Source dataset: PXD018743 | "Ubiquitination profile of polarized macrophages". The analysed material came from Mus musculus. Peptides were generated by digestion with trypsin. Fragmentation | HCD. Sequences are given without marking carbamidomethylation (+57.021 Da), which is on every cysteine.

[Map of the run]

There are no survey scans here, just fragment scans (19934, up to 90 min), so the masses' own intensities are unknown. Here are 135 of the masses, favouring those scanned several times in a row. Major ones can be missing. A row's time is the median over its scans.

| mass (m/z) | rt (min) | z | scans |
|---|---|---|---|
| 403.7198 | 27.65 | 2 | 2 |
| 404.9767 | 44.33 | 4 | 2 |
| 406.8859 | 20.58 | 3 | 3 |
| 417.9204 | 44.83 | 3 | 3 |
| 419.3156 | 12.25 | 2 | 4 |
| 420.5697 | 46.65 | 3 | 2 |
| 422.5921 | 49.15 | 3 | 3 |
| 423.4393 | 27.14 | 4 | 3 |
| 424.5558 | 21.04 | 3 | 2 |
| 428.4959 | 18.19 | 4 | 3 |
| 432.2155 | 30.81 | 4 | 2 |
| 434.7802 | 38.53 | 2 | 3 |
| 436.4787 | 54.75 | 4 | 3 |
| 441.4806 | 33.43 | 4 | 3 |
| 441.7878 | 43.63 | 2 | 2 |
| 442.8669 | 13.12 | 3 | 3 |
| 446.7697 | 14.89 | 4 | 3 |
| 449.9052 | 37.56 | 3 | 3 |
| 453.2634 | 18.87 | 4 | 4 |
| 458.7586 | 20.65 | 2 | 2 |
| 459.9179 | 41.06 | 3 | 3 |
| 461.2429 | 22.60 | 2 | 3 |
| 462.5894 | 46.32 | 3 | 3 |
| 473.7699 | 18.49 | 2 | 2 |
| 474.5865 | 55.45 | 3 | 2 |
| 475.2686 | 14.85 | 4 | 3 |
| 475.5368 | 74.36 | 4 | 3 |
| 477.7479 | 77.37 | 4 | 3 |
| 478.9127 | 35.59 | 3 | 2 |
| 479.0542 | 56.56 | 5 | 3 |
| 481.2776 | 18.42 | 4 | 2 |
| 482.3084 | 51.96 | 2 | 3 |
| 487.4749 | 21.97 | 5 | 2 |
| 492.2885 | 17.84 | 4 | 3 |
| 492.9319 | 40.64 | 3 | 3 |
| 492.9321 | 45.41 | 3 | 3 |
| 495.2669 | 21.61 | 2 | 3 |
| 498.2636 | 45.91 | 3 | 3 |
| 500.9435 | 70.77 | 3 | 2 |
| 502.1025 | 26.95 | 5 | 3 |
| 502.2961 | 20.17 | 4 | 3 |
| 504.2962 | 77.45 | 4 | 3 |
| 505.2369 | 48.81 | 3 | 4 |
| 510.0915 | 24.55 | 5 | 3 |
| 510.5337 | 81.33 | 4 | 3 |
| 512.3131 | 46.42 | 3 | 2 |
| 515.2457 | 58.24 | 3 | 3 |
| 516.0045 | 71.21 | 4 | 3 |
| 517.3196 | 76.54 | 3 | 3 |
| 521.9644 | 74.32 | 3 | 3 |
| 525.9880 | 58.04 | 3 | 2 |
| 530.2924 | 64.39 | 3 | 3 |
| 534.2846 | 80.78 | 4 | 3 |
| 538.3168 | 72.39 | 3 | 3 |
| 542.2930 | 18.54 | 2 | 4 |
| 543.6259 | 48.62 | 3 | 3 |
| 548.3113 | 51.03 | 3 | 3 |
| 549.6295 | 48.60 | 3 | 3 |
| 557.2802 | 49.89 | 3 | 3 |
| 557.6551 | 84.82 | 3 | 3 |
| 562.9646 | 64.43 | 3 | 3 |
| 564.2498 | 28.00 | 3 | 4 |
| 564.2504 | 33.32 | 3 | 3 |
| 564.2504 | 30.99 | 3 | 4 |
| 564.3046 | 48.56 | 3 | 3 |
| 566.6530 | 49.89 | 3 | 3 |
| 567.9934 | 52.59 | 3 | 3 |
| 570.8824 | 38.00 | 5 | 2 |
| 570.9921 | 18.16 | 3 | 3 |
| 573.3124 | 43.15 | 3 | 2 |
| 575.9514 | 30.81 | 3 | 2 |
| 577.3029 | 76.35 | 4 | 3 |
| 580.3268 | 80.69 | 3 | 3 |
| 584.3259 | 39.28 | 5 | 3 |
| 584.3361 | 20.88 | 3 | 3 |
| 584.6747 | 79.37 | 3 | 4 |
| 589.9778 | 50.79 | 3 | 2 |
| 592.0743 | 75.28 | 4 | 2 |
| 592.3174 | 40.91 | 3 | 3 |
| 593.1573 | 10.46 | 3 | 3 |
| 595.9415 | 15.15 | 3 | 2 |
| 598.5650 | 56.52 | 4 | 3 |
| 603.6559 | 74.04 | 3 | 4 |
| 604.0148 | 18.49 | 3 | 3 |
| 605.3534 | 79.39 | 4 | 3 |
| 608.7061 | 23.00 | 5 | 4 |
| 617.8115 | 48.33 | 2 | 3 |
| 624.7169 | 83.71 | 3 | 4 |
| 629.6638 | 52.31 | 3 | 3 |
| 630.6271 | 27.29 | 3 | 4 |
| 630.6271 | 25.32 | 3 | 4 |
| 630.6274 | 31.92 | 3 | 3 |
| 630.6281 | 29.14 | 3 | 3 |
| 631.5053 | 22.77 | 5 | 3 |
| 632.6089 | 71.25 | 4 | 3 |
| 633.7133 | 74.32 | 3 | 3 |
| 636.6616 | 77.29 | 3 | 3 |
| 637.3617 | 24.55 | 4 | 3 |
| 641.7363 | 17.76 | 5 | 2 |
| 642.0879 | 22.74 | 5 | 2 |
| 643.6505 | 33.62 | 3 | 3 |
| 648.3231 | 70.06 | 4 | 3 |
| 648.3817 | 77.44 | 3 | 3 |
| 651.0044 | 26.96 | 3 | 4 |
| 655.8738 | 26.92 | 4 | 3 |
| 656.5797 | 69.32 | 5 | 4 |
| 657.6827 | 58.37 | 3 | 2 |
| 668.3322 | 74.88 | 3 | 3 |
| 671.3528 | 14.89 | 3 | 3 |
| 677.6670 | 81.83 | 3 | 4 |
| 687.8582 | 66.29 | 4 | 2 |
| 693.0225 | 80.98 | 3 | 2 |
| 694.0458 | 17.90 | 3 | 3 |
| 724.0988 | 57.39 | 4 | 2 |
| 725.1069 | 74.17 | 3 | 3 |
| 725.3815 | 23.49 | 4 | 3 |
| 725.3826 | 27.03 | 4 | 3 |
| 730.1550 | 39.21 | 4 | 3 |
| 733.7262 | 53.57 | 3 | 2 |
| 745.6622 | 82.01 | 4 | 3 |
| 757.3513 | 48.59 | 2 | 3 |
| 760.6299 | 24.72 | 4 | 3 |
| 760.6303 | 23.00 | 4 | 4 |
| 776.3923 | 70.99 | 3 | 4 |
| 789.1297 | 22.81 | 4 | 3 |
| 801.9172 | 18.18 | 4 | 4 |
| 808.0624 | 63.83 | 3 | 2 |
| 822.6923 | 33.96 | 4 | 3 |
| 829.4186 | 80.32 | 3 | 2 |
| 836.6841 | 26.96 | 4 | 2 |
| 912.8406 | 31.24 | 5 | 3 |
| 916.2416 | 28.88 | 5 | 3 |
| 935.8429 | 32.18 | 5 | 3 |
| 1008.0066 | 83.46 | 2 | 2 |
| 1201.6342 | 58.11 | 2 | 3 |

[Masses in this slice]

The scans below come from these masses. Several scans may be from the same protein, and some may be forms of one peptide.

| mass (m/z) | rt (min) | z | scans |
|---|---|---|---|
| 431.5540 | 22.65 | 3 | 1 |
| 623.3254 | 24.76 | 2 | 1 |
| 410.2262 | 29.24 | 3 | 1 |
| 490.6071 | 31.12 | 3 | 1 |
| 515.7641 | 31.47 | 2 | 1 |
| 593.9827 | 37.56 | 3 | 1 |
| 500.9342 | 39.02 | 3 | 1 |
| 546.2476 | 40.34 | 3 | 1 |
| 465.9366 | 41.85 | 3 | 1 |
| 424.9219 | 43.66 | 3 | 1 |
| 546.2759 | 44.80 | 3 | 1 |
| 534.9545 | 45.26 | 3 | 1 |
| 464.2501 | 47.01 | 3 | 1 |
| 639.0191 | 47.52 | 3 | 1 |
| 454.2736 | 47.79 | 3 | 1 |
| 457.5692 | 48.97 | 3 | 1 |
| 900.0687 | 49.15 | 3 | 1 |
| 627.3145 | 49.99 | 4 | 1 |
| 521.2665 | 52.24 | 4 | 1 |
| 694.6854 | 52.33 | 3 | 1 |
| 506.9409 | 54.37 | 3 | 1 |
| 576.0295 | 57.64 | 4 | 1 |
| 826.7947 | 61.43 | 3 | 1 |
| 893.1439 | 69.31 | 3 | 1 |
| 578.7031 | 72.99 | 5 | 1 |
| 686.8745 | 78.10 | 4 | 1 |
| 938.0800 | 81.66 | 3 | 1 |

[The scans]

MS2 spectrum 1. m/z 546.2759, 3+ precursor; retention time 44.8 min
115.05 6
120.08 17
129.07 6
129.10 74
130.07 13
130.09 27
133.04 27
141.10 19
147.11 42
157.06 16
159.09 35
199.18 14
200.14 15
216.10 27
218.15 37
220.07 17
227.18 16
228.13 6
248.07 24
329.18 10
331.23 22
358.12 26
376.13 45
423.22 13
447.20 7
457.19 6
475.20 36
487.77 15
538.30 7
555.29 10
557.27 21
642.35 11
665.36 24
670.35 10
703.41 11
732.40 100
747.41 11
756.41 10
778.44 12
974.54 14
ID: CSQVSTK[GG]WSQLAK
Estimated probability: 0.99
Close rivals: none
Ion assignments: [(147.11, "y1+"), (218.15, "y2+"), (331.23, "y3+"), (732.40, "y6+"), (974.54, "y7+"), (487.77, "y7++"), (538.30, "y8++"), (248.07, "b2+"), (376.13, "b3+"), (475.20, "b4+"), (129.10, "y1-H2O+"), (130.09, "y1-NH3+"), (200.14, "y2-H2O+"), (358.12, "b3-H2O+"), (457.19, "b4-H2O+"), (133.04, "a1+"), (220.07, "a2+"), (447.20, "a4+"), (216.10, "int SQ"), (228.13, "int QV"), (329.18, "int SQL"), (159.09, "immonium W")]

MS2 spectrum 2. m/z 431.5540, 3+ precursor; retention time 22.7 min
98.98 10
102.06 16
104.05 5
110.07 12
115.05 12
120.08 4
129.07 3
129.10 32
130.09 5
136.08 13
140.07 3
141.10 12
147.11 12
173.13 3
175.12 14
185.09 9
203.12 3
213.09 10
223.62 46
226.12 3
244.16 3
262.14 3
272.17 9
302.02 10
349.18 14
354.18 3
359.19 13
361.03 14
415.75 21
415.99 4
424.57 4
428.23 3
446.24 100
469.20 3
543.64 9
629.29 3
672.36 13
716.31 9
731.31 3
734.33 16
ID: SK[GG]SETSLPSSR
Estimated probability: 0.90
Close rivals: none
Ion assignments: [(175.12, "y1+"), (349.18, "y3+"), (446.24, "y4+"), (223.62, "y4++"), (734.33, "b6+"), (428.23, "y4-H2O+"), (629.29, "b5-H2O+"), (716.31, "b6-H2O+"), (185.09, "int PS"), (102.06, "immonium E")]

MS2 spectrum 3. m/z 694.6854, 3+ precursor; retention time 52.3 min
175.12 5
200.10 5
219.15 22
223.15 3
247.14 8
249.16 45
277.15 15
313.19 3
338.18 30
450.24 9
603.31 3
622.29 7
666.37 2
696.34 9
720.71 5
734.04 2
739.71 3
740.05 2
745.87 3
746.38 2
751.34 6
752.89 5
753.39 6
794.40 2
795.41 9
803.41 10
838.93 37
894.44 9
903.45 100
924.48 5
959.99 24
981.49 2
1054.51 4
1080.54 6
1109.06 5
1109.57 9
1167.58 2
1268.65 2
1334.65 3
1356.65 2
ID: YLESVRPLMK[GG]EGDFQR
Estimated probability: 0.99
Close rivals: none
Ion assignments: [(175.12, "y1+"), (450.24, "y3+"), (622.29, "y5+"), (751.34, "y6+"), (1334.65, "y10+"), (745.87, "y11++"), (795.41, "y12++"), (838.93, "y13++"), (903.45, "y14++"), (959.99, "y15++"), (277.15, "b2+"), (894.44, "y14-H2O++"), (249.16, "a2+")]

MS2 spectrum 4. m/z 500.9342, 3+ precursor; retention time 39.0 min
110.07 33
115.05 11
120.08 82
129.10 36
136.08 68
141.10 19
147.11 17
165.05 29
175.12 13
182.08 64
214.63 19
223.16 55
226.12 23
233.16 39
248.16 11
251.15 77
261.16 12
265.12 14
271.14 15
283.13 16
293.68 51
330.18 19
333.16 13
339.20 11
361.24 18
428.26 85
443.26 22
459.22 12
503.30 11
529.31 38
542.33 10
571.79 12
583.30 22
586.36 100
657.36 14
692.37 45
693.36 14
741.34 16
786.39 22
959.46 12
ID: SK[GG]LVDEEPQLTK
Estimated probability: 0.99
Close rivals: none
Ion assignments: [(147.11, "y1+"), (248.16, "y2+"), (361.24, "y3+"), (586.36, "y5+"), (293.68, "y5++"), (959.46, "y8+"), (330.18, "b2+"), (443.26, "b3+"), (542.33, "b4+"), (657.36, "b5+"), (786.39, "b6+"), (129.10, "y1-H2O+"), (339.20, "int PQL")]

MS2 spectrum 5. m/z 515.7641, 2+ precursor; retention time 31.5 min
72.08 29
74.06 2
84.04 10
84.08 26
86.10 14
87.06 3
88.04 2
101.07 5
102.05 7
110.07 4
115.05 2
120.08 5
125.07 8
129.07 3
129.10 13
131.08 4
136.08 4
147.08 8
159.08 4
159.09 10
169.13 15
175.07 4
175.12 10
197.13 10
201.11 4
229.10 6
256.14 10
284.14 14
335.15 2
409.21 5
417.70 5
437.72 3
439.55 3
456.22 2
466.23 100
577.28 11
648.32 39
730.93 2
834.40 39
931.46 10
ID: VPWAK[GG]CR
Estimated probability: 0.99
Close rivals: none
Ion assignments: [(175.12, "y1+"), (335.15, "y2+"), (577.28, "y3+"), (648.32, "y4+"), (834.40, "y5+"), (417.70, "y5++"), (931.46, "y6+"), (466.23, "y6++"), (197.13, "b2+"), (169.13, "a2+"), (256.14, "int PW-CO"), (284.14, "int PW"), (72.08, "immonium V"), (159.09, "immonium W")]

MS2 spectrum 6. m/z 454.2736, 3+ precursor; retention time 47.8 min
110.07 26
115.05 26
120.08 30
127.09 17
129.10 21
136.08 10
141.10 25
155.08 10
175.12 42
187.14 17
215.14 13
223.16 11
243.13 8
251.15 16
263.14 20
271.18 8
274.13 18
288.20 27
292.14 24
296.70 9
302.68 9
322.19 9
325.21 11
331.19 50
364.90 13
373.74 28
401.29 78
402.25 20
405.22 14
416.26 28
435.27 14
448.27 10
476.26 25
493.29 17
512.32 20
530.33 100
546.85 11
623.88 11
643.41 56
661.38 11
ID: GPHLAK[GG]LELIR
Estimated probability: 0.99
Close rivals: none
Ion assignments: [(175.12, "y1+"), (288.20, "y2+"), (401.29, "y3+"), (530.33, "y4+"), (643.41, "y5+"), (435.27, "y10+++"), (155.08, "b2+"), (292.14, "b3+"), (476.26, "b5+"), (271.18, "y2-NH3+"), (512.32, "y4-H2O+"), (274.13, "b3-H2O+"), (127.09, "a2+"), (448.27, "precursor-H2O+++"), (215.14, "int LE-CO"), (223.16, "int HL-CO"), (243.13, "int LE"), (251.15, "int HL"), (322.19, "int HLA"), (661.38, "int PHLAK[GG]"), (110.07, "immonium H")]

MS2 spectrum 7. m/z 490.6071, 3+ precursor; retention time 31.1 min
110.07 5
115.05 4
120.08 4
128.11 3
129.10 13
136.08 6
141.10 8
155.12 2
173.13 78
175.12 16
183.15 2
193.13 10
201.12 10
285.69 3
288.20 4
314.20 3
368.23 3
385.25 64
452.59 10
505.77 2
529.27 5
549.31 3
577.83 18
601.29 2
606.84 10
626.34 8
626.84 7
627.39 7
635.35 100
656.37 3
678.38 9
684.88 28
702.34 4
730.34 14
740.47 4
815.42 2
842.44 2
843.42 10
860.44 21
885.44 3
ID: TVDREELK[GG]PIR
Estimated probability: 0.99
Close rivals: none
Ion assignments: [(175.12, "y1+"), (288.20, "y2+"), (385.25, "y3+"), (193.13, "y3++"), (627.39, "y4+"), (314.20, "y4++"), (577.83, "y8++"), (635.35, "y9++"), (684.88, "y10++"), (201.12, "b2+"), (601.29, "b5+"), (730.34, "b6+"), (843.42, "b7+"), (368.23, "y3-NH3+"), (626.34, "y9-H2O++"), (626.84, "y9-NH3++"), (173.13, "a2+"), (702.34, "a6+"), (815.42, "a7+")]

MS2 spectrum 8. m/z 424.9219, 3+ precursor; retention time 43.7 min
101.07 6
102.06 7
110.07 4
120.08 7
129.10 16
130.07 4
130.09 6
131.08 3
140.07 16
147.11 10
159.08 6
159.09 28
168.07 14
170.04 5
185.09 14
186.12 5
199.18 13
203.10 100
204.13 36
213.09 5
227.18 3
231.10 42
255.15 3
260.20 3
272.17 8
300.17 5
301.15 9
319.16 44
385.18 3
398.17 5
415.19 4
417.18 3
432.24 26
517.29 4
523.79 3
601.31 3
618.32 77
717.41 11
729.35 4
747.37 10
ID: LLSK[GG]SIEQLK
Estimated probability: 0.90
Close rivals: none
Ion assignments: [(147.11, "y1+"), (260.20, "y2+"), (717.41, "y6+"), (523.79, "y8++"), (227.18, "b2+"), (129.10, "y1-H2O+"), (130.09, "y1-NH3+"), (199.18, "a2+"), (101.07, "immonium Q"), (102.06, "immonium E")]
Probably co-isolated: TEWLDGK (2+, m/z 424.71): y2+ 204.13, b2+ 231.10, y3+ 319.16, b3+ 417.18, y4+ 432.24, y5+ 618.32, y6+ 747.37

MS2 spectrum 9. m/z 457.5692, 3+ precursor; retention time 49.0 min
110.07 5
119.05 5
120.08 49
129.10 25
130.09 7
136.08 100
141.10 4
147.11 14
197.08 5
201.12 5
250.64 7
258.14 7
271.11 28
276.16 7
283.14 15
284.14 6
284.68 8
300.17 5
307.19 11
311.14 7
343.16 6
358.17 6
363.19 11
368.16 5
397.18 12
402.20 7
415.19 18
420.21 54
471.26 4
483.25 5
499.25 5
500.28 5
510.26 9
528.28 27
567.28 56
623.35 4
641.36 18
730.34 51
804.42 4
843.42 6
ID: GK[GG]DLIYFGSEK
Estimated probability: 0.99
Close rivals: none
Ion assignments: [(147.11, "y1+"), (276.16, "y2+"), (363.19, "y3+"), (420.21, "y4+"), (567.28, "y5+"), (284.14, "y5++"), (730.34, "y6+"), (843.42, "y7+"), (300.17, "b2+"), (415.19, "b3+"), (528.28, "b4+"), (641.36, "b5+"), (804.42, "b6+"), (129.10, "y1-H2O+"), (130.09, "y1-NH3+"), (258.14, "y2-H2O+"), (402.20, "y4-H2O+"), (397.18, "b3-H2O+"), (510.26, "b4-H2O+"), (623.35, "b5-H2O+"), (500.28, "a4+"), (283.14, "int YF-CO"), (311.14, "int YF"), (358.17, "int K[GG]D"), (471.26, "int K[GG]DL"), (120.08, "immonium F"), (136.08, "immonium Y")]

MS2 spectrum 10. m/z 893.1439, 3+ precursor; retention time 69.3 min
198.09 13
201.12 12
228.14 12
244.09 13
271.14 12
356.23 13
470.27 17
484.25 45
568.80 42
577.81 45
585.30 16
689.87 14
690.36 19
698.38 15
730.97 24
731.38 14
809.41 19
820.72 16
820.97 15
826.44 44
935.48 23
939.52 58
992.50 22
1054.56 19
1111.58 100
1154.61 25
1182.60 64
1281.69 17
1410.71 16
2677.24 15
ID: LK[GG]NLQDINTLEVAGDIQLTHVQT
Estimated probability: 0.99
Close rivals: none
Ion assignments: [(484.25, "y4+"), (585.30, "y5+"), (698.38, "y6+"), (1054.56, "y9+"), (1111.58, "y10+"), (1182.60, "y11+"), (1281.69, "y12+"), (1410.71, "y13+"), (356.23, "b2+"), (470.27, "b3+"), (826.44, "b6+"), (939.52, "b7+"), (1154.61, "b9+"), (577.81, "b9++"), (809.41, "b6-NH3+"), (568.80, "b9-H2O++"), (689.87, "b11-H2O++"), (690.36, "b11-NH3++"), (244.09, "int QD")]

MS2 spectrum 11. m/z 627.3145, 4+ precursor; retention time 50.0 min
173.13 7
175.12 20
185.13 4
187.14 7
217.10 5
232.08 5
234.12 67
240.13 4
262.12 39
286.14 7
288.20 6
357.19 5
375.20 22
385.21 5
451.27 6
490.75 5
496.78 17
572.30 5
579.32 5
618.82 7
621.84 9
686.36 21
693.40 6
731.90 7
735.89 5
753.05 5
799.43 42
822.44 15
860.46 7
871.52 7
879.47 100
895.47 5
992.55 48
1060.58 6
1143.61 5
ID: ACEGGK[GG]FATVEVTDKPVDEALR
Estimated probability: 0.90
Close rivals: none
Ion assignments: [(175.12, "y1+"), (288.20, "y2+"), (799.43, "y7+"), (1143.61, "y10+"), (572.30, "y10++"), (621.84, "y11++"), (686.36, "y12++"), (735.89, "y13++"), (895.47, "y16++"), (232.08, "b2+"), (357.19, "int GGK[GG]")]

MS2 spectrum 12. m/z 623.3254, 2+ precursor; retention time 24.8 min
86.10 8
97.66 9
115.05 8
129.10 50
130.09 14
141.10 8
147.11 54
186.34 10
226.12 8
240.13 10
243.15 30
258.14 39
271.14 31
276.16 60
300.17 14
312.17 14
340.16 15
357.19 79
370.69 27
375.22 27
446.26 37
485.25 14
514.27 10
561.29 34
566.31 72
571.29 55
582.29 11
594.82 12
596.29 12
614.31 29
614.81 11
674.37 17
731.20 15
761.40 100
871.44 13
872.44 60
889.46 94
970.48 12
ID: NK[GG]QSLDAVEK
Estimated probability: 0.99
Close rivals: none
Ion assignments: [(147.11, "y1+"), (276.16, "y2+"), (375.22, "y3+"), (446.26, "y4+"), (561.29, "y5+"), (674.37, "y6+"), (761.40, "y7+"), (889.46, "y8+"), (566.31, "y9++"), (357.19, "b2+"), (485.25, "b3+"), (129.10, "y1-H2O+"), (130.09, "y1-NH3+"), (258.14, "y2-H2O+"), (872.44, "y8-NH3+"), (340.16, "b2-NH3+"), (614.31, "precursor-H2O++"), (614.81, "precursor-NH3++"), (86.10, "immonium L/I")]

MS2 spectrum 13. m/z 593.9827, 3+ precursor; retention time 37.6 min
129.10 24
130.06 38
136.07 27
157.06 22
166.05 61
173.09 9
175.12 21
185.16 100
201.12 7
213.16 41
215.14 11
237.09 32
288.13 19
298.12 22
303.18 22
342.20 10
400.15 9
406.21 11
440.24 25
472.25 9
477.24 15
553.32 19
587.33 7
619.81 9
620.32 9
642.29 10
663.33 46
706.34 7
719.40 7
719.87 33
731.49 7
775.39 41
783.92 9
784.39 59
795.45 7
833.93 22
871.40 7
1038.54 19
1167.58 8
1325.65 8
ID: LVELSAENEK[GG]LHQR
Estimated probability: 0.99
Close rivals: none
Ion assignments: [(175.12, "y1+"), (303.18, "y2+"), (440.24, "y3+"), (553.32, "y4+"), (1038.54, "y7+"), (1167.58, "y8+"), (619.81, "y9++"), (1325.65, "y10+"), (663.33, "y10++"), (719.87, "y11++"), (784.39, "y12++"), (833.93, "y13++"), (213.16, "b2+"), (342.20, "b3+"), (775.39, "y12-H2O++"), (185.16, "a2+"), (201.12, "int LS")]

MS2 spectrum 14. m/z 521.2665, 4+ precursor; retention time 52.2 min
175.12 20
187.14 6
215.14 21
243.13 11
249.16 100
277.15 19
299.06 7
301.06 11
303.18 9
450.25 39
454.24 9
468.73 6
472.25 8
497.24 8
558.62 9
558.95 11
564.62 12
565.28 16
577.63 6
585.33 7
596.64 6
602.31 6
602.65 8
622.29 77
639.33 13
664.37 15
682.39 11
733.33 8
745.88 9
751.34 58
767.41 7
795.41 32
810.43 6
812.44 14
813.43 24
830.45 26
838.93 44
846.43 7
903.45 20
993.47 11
The same neutral mass as scan 3, in a different charge state and at about the same time. Shared peaks include scan 3's y1+, y3+, y5+, y6+, y11++, y12++, y13++ and y14++.
ID: YLESVRPLMK[GG]EGDFQR
Estimated probability: 0.99
Close rivals: none
Ion assignments: [(175.12, "y1+"), (303.18, "y2+"), (450.25, "y3+"), (565.28, "y4+"), (622.29, "y5+"), (751.34, "y6+"), (993.47, "y7+"), (497.24, "y7++"), (745.88, "y11++"), (795.41, "y12++"), (838.93, "y13++"), (903.45, "y14++"), (277.15, "b2+"), (733.33, "y6-H2O+"), (249.16, "a2+"), (215.14, "int LE-CO"), (243.13, "int LE"), (472.25, "int ESVR")]

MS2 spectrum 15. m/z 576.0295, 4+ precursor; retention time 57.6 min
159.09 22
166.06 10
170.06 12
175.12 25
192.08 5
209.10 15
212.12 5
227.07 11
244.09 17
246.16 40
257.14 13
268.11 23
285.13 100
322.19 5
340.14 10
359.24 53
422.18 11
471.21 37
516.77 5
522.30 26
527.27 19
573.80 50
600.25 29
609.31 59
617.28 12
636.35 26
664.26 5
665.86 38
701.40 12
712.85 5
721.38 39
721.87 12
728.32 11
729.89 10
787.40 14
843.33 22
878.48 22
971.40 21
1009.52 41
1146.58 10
ID: FHWEQDQIAHMK[GG]NYIAR
Estimated probability: 0.99
Close rivals: none
Ion assignments: [(175.12, "y1+"), (246.16, "y2+"), (359.24, "y3+"), (522.30, "y4+"), (636.35, "y5+"), (878.48, "y6+"), (1009.52, "y7+"), (1146.58, "y8+"), (573.80, "y8++"), (609.31, "y9++"), (665.86, "y10++"), (729.89, "y11++"), (787.40, "y12++"), (285.13, "b2+"), (471.21, "b3+"), (600.25, "b4+"), (728.32, "b5+"), (422.18, "b6++"), (971.40, "b7+"), (721.38, "y11-NH3++"), (257.14, "a2+"), (209.10, "int AH"), (244.09, "int QD"), (322.19, "int IAH"), (340.14, "int AHM"), (159.09, "immonium W")]

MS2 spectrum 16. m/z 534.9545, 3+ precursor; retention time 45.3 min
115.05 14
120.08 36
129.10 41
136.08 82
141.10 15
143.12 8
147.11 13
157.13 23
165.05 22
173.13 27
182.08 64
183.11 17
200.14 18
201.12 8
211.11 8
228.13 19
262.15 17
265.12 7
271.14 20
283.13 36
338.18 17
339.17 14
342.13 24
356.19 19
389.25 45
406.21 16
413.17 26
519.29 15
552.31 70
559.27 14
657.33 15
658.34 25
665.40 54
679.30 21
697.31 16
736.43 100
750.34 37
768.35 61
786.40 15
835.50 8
ID: QVQPEDAVALYK[GG]K
Estimated probability: 0.99
Close rivals: none
Ion assignments: [(147.11, "y1+"), (389.25, "y2+"), (552.31, "y3+"), (665.40, "y4+"), (736.43, "y5+"), (835.50, "y6+"), (228.13, "b2+"), (356.19, "b3+"), (697.31, "b6+"), (768.35, "b7+"), (129.10, "y1-H2O+"), (211.11, "b2-NH3+"), (338.18, "b3-H2O+"), (339.17, "b3-NH3+"), (679.30, "b6-H2O+"), (750.34, "b7-H2O+"), (200.14, "a2+"), (342.13, "int PED"), (406.21, "int YK[GG]"), (413.17, "int PEDA"), (519.29, "int LYK[GG]"), (136.08, "immonium Y")]

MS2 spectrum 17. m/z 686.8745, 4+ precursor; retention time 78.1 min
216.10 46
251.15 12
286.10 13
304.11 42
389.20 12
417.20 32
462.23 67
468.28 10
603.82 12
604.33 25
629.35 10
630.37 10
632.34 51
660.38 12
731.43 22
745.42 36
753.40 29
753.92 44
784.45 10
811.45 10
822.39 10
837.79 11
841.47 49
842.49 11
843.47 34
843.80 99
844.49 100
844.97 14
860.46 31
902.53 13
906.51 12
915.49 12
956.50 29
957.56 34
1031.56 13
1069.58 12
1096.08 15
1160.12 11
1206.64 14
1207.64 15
ID: none found

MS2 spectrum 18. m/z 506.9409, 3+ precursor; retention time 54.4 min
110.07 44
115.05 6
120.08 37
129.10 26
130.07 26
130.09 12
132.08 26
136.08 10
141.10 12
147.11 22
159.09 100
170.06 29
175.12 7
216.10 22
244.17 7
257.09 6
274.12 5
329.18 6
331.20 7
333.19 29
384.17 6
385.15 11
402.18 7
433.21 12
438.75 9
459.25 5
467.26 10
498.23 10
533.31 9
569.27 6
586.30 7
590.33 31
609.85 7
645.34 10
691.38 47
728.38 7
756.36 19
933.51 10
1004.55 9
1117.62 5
ID: WSQLAK[GG]TGSLWK
Estimated probability: 0.99
Close rivals: none
Ion assignments: [(147.11, "y1+"), (333.19, "y2+"), (533.31, "y4+"), (590.33, "y5+"), (691.38, "y6+"), (933.51, "y7+"), (467.26, "y7++"), (1004.55, "y8+"), (274.12, "b2+"), (402.18, "b3+"), (586.30, "b5+"), (129.10, "y1-H2O+"), (130.09, "y1-NH3+"), (384.17, "b3-H2O+"), (385.15, "b3-NH3+"), (498.23, "b4-NH3+"), (569.27, "b5-NH3+"), (216.10, "int SQ"), (329.18, "int SQL"), (159.09, "immonium W")]

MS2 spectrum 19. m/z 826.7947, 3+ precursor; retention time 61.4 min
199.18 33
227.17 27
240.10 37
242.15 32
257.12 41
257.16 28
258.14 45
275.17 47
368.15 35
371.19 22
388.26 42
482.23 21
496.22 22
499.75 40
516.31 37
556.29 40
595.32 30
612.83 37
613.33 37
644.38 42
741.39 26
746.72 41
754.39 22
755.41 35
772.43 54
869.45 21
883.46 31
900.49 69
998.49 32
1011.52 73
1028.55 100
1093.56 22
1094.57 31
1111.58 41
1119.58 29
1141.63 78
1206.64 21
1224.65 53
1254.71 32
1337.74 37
ID: EK[GG]QLQQELLLIQQQQQIQK
Estimated probability: 0.99
Close rivals: none
Ion assignments: [(275.17, "y2+"), (388.26, "y3+"), (516.31, "y4+"), (644.38, "y5+"), (772.43, "y6+"), (900.49, "y7+"), (1028.55, "y8+"), (1141.63, "y9+"), (1254.71, "y10+"), (613.33, "b4+"), (741.39, "b5+"), (371.19, "b5++"), (869.45, "b6+"), (998.49, "b7+"), (499.75, "b7++"), (1111.58, "b8+"), (556.29, "b8++"), (1224.65, "b9+"), (612.83, "b9++"), (1337.74, "b10+"), (257.16, "y2-H2O+"), (258.14, "y2-NH3+"), (755.41, "y6-NH3+"), (883.46, "y7-NH3+"), (1011.52, "y8-NH3+"), (482.23, "b3-H2O+"), (595.32, "b4-H2O+"), (1093.56, "b8-H2O+"), (1206.64, "b9-H2O+"), (199.18, "int LL-CO"), (227.17, "int LL"), (242.15, "int QL"), (257.12, "int QQ")]

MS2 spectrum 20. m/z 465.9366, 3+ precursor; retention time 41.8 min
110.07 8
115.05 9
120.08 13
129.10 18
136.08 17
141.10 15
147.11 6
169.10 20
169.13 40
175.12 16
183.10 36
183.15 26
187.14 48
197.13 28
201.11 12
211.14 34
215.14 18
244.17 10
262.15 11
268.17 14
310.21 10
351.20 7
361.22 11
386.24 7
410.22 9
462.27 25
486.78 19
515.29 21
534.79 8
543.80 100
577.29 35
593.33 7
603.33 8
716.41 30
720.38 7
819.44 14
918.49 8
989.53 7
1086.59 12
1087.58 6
ID: LPVPAVK[GG]DTVSR
Estimated probability: 0.99
Close rivals: none
Ion assignments: [(175.12, "y1+"), (262.15, "y2+"), (361.22, "y3+"), (462.27, "y4+"), (577.29, "y5+"), (819.44, "y6+"), (410.22, "y6++"), (918.49, "y7+"), (989.53, "y8+"), (1086.59, "y9+"), (543.80, "y9++"), (593.33, "y10++"), (211.14, "b2+"), (310.21, "b3+"), (534.79, "y9-H2O++"), (183.15, "a2+"), (141.10, "int PA-CO"), (169.10, "int PA"), (169.13, "int PV-CO"), (197.13, "int PV"), (268.17, "int VPA")]

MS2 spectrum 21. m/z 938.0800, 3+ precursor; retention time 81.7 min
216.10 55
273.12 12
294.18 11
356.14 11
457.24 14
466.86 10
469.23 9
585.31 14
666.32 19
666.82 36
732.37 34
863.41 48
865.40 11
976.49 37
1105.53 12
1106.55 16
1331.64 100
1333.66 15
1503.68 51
ID: SQGCNDEYK[GG]LGDPEELMFQYFK
Estimated probability: 0.99
Close rivals: none
Ion assignments: [(294.18, "y2+"), (457.24, "y3+"), (585.31, "y4+"), (732.37, "y5+"), (863.41, "y6+"), (976.49, "y7+"), (1105.53, "y8+"), (1331.64, "y10+"), (666.32, "y10++"), (1503.68, "y12+"), (216.10, "b2+"), (273.12, "b3+"), (356.14, "int PEE"), (469.23, "int PEEL")]

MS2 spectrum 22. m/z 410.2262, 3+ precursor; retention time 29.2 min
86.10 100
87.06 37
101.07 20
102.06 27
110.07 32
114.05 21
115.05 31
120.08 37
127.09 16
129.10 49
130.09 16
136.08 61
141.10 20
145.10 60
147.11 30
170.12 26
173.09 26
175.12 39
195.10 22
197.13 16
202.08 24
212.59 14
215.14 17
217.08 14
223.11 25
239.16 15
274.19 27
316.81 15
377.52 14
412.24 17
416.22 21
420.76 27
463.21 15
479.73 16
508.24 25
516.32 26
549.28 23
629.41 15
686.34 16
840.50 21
ID: TASEPNLK[GG]VR
Estimated probability: 0.99
Close rivals: none
Ion assignments: [(175.12, "y1+"), (274.19, "y2+"), (516.32, "y3+"), (629.41, "y4+"), (840.50, "y6+"), (420.76, "y6++"), (173.09, "b2+"), (412.24, "y6-NH3++"), (145.10, "a2+"), (86.10, "immonium L/I"), (87.06, "immonium N"), (102.06, "immonium E")]

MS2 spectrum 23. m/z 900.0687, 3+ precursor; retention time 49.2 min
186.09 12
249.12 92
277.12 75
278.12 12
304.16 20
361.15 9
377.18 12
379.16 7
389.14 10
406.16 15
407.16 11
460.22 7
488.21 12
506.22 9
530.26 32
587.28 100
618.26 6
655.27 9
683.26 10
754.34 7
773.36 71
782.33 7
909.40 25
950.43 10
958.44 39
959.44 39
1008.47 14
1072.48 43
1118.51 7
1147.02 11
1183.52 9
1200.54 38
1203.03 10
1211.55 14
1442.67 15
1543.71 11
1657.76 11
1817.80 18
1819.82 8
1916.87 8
ID: FEEGGYVVCNTK[GG]QNGQWGPEER
Estimated probability: 0.99
Close rivals: none
Ion assignments: [(304.16, "y2+"), (530.26, "y4+"), (587.28, "y5+"), (773.36, "y6+"), (958.44, "y8+"), (1072.48, "y9+"), (1200.54, "y10+"), (1442.67, "y11+"), (1543.71, "y12+"), (1657.76, "y13+"), (1817.80, "y14+"), (909.40, "y14++"), (1916.87, "y15+"), (1008.47, "y16++"), (1118.51, "y18++"), (1147.02, "y19++"), (1211.55, "y20++"), (277.12, "b2+"), (406.16, "b3+"), (683.26, "b6+"), (782.33, "b7+"), (1183.52, "y10-NH3+"), (950.43, "y15-NH3++"), (1203.03, "y20-NH3++"), (249.12, "a2+"), (655.27, "a6+"), (754.34, "a7+"), (377.18, "int GGYV"), (407.16, "int EGGY"), (618.26, "int CNTK[GG]"), (959.44, "y8+ 13C")]

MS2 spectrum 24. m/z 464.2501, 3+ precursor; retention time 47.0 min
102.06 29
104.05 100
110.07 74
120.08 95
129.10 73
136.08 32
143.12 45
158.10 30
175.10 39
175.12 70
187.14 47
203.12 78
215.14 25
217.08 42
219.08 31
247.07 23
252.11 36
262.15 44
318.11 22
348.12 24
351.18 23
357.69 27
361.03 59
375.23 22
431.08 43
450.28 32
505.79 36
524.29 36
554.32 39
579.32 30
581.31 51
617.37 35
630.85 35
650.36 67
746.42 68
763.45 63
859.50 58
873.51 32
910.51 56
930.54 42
ID: ITDMALEK[GG]ISR
Estimated probability: 0.99
Close rivals: none
Ion assignments: [(175.12, "y1+"), (262.15, "y2+"), (375.23, "y3+"), (617.37, "y4+"), (746.42, "y5+"), (859.50, "y6+"), (930.54, "y7+"), (215.14, "b2+"), (187.14, "a2+"), (318.11, "int DMA"), (348.12, "int TDM"), (102.06, "immonium E"), (104.05, "immonium M")]

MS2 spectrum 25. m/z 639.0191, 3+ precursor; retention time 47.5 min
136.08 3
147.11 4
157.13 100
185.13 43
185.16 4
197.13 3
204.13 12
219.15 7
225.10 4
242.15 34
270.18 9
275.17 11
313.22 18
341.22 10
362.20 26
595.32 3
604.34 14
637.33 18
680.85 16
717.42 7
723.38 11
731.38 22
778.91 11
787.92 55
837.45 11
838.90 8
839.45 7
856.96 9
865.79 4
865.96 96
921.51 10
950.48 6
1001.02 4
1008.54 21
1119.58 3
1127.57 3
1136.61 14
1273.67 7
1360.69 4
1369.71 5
ID: ALGVLTSHQSGFLK[GG]SAGK
Estimated probability: 0.99
Close rivals: none
Ion assignments: [(147.11, "y1+"), (204.13, "y2+"), (275.17, "y3+"), (362.20, "y4+"), (604.34, "y5+"), (717.42, "y6+"), (921.51, "y8+"), (1008.54, "y9+"), (1136.61, "y10+"), (1273.67, "y11+"), (637.33, "y11++"), (1360.69, "y12+"), (680.85, "y12++"), (731.38, "y13++"), (787.92, "y14++"), (837.45, "y15++"), (865.96, "y16++"), (185.13, "b2+"), (242.15, "b3+"), (341.22, "b4+"), (1119.58, "y10-NH3+"), (778.91, "y14-H2O++"), (856.96, "y16-H2O++"), (157.13, "a2+"), (313.22, "a4+"), (225.10, "int SH"), (270.18, "int LGV")]

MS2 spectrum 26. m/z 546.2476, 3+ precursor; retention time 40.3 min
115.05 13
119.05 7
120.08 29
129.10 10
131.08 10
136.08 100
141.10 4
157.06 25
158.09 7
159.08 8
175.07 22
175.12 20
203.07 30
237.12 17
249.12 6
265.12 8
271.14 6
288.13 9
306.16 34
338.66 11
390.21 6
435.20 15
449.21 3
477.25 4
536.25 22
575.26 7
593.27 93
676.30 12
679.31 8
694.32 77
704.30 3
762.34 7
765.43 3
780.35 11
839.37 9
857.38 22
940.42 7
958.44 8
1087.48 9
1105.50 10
ID: SDSK[GG]FTYTGTEMR
Estimated probability: 0.99
Close rivals: none
Ion assignments: [(175.12, "y1+"), (306.16, "y2+"), (435.20, "y3+"), (536.25, "y4+"), (593.27, "y5+"), (694.32, "y6+"), (857.38, "y7+"), (958.44, "y8+"), (1105.50, "y9+"), (203.07, "b2+"), (679.31, "b5+"), (780.35, "b6+"), (158.09, "y1-NH3+"), (575.26, "y5-H2O+"), (288.13, "y5-H2O++"), (676.30, "y6-H2O+"), (338.66, "y6-H2O++"), (839.37, "y7-H2O+"), (940.42, "y8-H2O+"), (1087.48, "y9-H2O+"), (762.34, "b6-H2O+"), (175.07, "a2+"), (131.08, "int TG-CO"), (159.08, "int TG"), (237.12, "int TY-CO"), (249.12, "int FT"), (265.12, "int TY"), (390.21, "int K[GG]F"), (477.25, "int SK[GG]F"), (120.08, "immonium F"), (136.08, "immonium Y")]

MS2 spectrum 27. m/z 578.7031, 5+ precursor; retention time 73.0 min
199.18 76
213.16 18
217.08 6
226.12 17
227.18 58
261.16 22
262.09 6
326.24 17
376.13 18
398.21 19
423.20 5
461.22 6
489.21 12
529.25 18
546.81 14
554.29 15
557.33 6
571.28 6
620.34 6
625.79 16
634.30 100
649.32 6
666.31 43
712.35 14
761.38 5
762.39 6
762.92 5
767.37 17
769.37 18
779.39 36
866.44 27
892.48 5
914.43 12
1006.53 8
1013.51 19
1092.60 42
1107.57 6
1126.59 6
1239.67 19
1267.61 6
ID: ILVLVSHSQDFLNGVCTNIIHMHNK
Estimated probability: 0.99
Close rivals: none
Ion assignments: [(261.16, "y2+"), (398.21, "y3+"), (529.25, "y4+"), (666.31, "y5+"), (779.39, "y6+"), (892.48, "y7+"), (1006.53, "y8+"), (1107.57, "y9+"), (554.29, "y9++"), (1267.61, "y10+"), (634.30, "y10++"), (423.20, "y10+++"), (712.35, "y12++"), (769.37, "y13++"), (227.18, "b2+"), (326.24, "b3+"), (1092.60, "b10+"), (546.81, "b10++"), (1239.67, "b11+"), (620.34, "b11++"), (625.79, "y10-NH3++"), (199.18, "a2+"), (213.16, "int LV"), (262.09, "int CT"), (376.13, "int CTN"), (489.21, "int CTNI")]

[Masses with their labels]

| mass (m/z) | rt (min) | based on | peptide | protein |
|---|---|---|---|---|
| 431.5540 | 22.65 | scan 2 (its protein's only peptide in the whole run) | SK[GG]SETSLPSSR | Ggta1 (rests on one peptide) |
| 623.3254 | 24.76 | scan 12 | NK[GG]QSLDAVEK | Cpt1a |
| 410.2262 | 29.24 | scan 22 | TASEPNLK[GG]VR | Hdac9 (or a close relative) |
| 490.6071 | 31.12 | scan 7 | TVDREELK[GG]PIR | Cpt1a |
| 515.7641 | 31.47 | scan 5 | VPWAK[GG]CR | Cpt1a |
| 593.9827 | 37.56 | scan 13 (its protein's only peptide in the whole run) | LVELSAENEK[GG]LHQR | Cebpd (rests on one peptide) |
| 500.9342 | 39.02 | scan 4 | SK[GG]LVDEEPQLTK | Abcf2 |
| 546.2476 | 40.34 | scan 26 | SDSK[GG]FTYTGTEMR | Brcc3 |
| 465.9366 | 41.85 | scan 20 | LPVPAVK[GG]DTVSR | Cpt1a |
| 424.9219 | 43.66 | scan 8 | LLSK[GG]SIEQLK | Hdac9 |
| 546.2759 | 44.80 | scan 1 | CSQVSTK[GG]WSQLAK | Fbxl5 |
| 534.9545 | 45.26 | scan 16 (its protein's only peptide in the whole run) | QVQPEDAVALYK[GG]K | Rab20 (rests on one peptide) |
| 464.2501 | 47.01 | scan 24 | ITDMALEK[GG]ISR | Fbxl5 |
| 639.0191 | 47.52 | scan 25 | ALGVLTSHQSGFLK[GG]SAGK | Fbxl5 |
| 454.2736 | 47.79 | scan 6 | GPHLAK[GG]LELIR | Naa25 |
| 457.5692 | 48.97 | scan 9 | GK[GG]DLIYFGSEK | Fbxl5 |
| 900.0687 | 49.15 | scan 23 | FEEGGYVVCNTK[GG]QNGQWGPEER | Lgals9 |
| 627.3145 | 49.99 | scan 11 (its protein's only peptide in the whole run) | ACEGGK[GG]FATVEVTDKPVDEALR | Hebp1 (rests on one peptide) |
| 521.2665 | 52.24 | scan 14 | YLESVRPLMK[GG]EGDFQR | Cpt1a |
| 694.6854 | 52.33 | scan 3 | YLESVRPLMK[GG]EGDFQR | Cpt1a |
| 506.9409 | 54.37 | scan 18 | WSQLAK[GG]TGSLWK | Fbxl5 |
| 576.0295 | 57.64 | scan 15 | FHWEQDQIAHMK[GG]NYIAR | Abcf2 |
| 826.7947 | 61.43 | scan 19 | EK[GG]QLQQELLLIQQQQQIQK | Hdac9 |
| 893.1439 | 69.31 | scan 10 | LK[GG]NLQDINTLEVAGDIQLTHVQT | Lgals9 |
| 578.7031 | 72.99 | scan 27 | ILVLVSHSQDFLNGVCTNIIHMHNK | Abcf2 |
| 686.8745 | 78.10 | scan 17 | unknown | - |
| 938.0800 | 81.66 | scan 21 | SQGCNDEYK[GG]LGDPEELMFQYFK | Naa25 |

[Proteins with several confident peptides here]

- Scans 1, 9, 18, 24 and 25: 5 peptides of F-box/LRR-repeat protein 5 (Fbxl5, Q8C2S5). These scans cover residues 228-246, 396-424 and 580-590 of its 690 residues.
- Scans 3, 5, 7, 12, 14 and 20: 5 peptides of Carnitine O-palmitoyltransferase 1, liver isoform (Cpt1a, P97742). These scans cover residues 174-201, 285-295, 389-395 and 404-413 of its 773 residues.
- Scans 4, 15 and 27: 3 peptides of ATP-binding cassette sub-family F member 2 (Abcf2, Q99LE6). These scans cover residues 282-306, 333-349 and 612-623 of its 628 residues.
- Scans 6 and 21: 2 peptides of N-alpha-acetyltransferase 25, NatB auxiliary subunit (Naa25, Q8BWZ3). These scans cover residues 322-332 and 336-357 of its 972 residues.
- Scans 8, 19 and 22: 3 peptides of Histone deacetylase 9 (Hdac9, Q99N13). These scans cover residues 43-61, 218-227 and 486-495 of its 588 residues. 1 of the peptides could also come from a close relative.
- Scans 10 and 23: 2 peptides of Galectin-9 (Lgals9, O08573). These scans cover residues 65-86 and 331-353 of its 353 residues.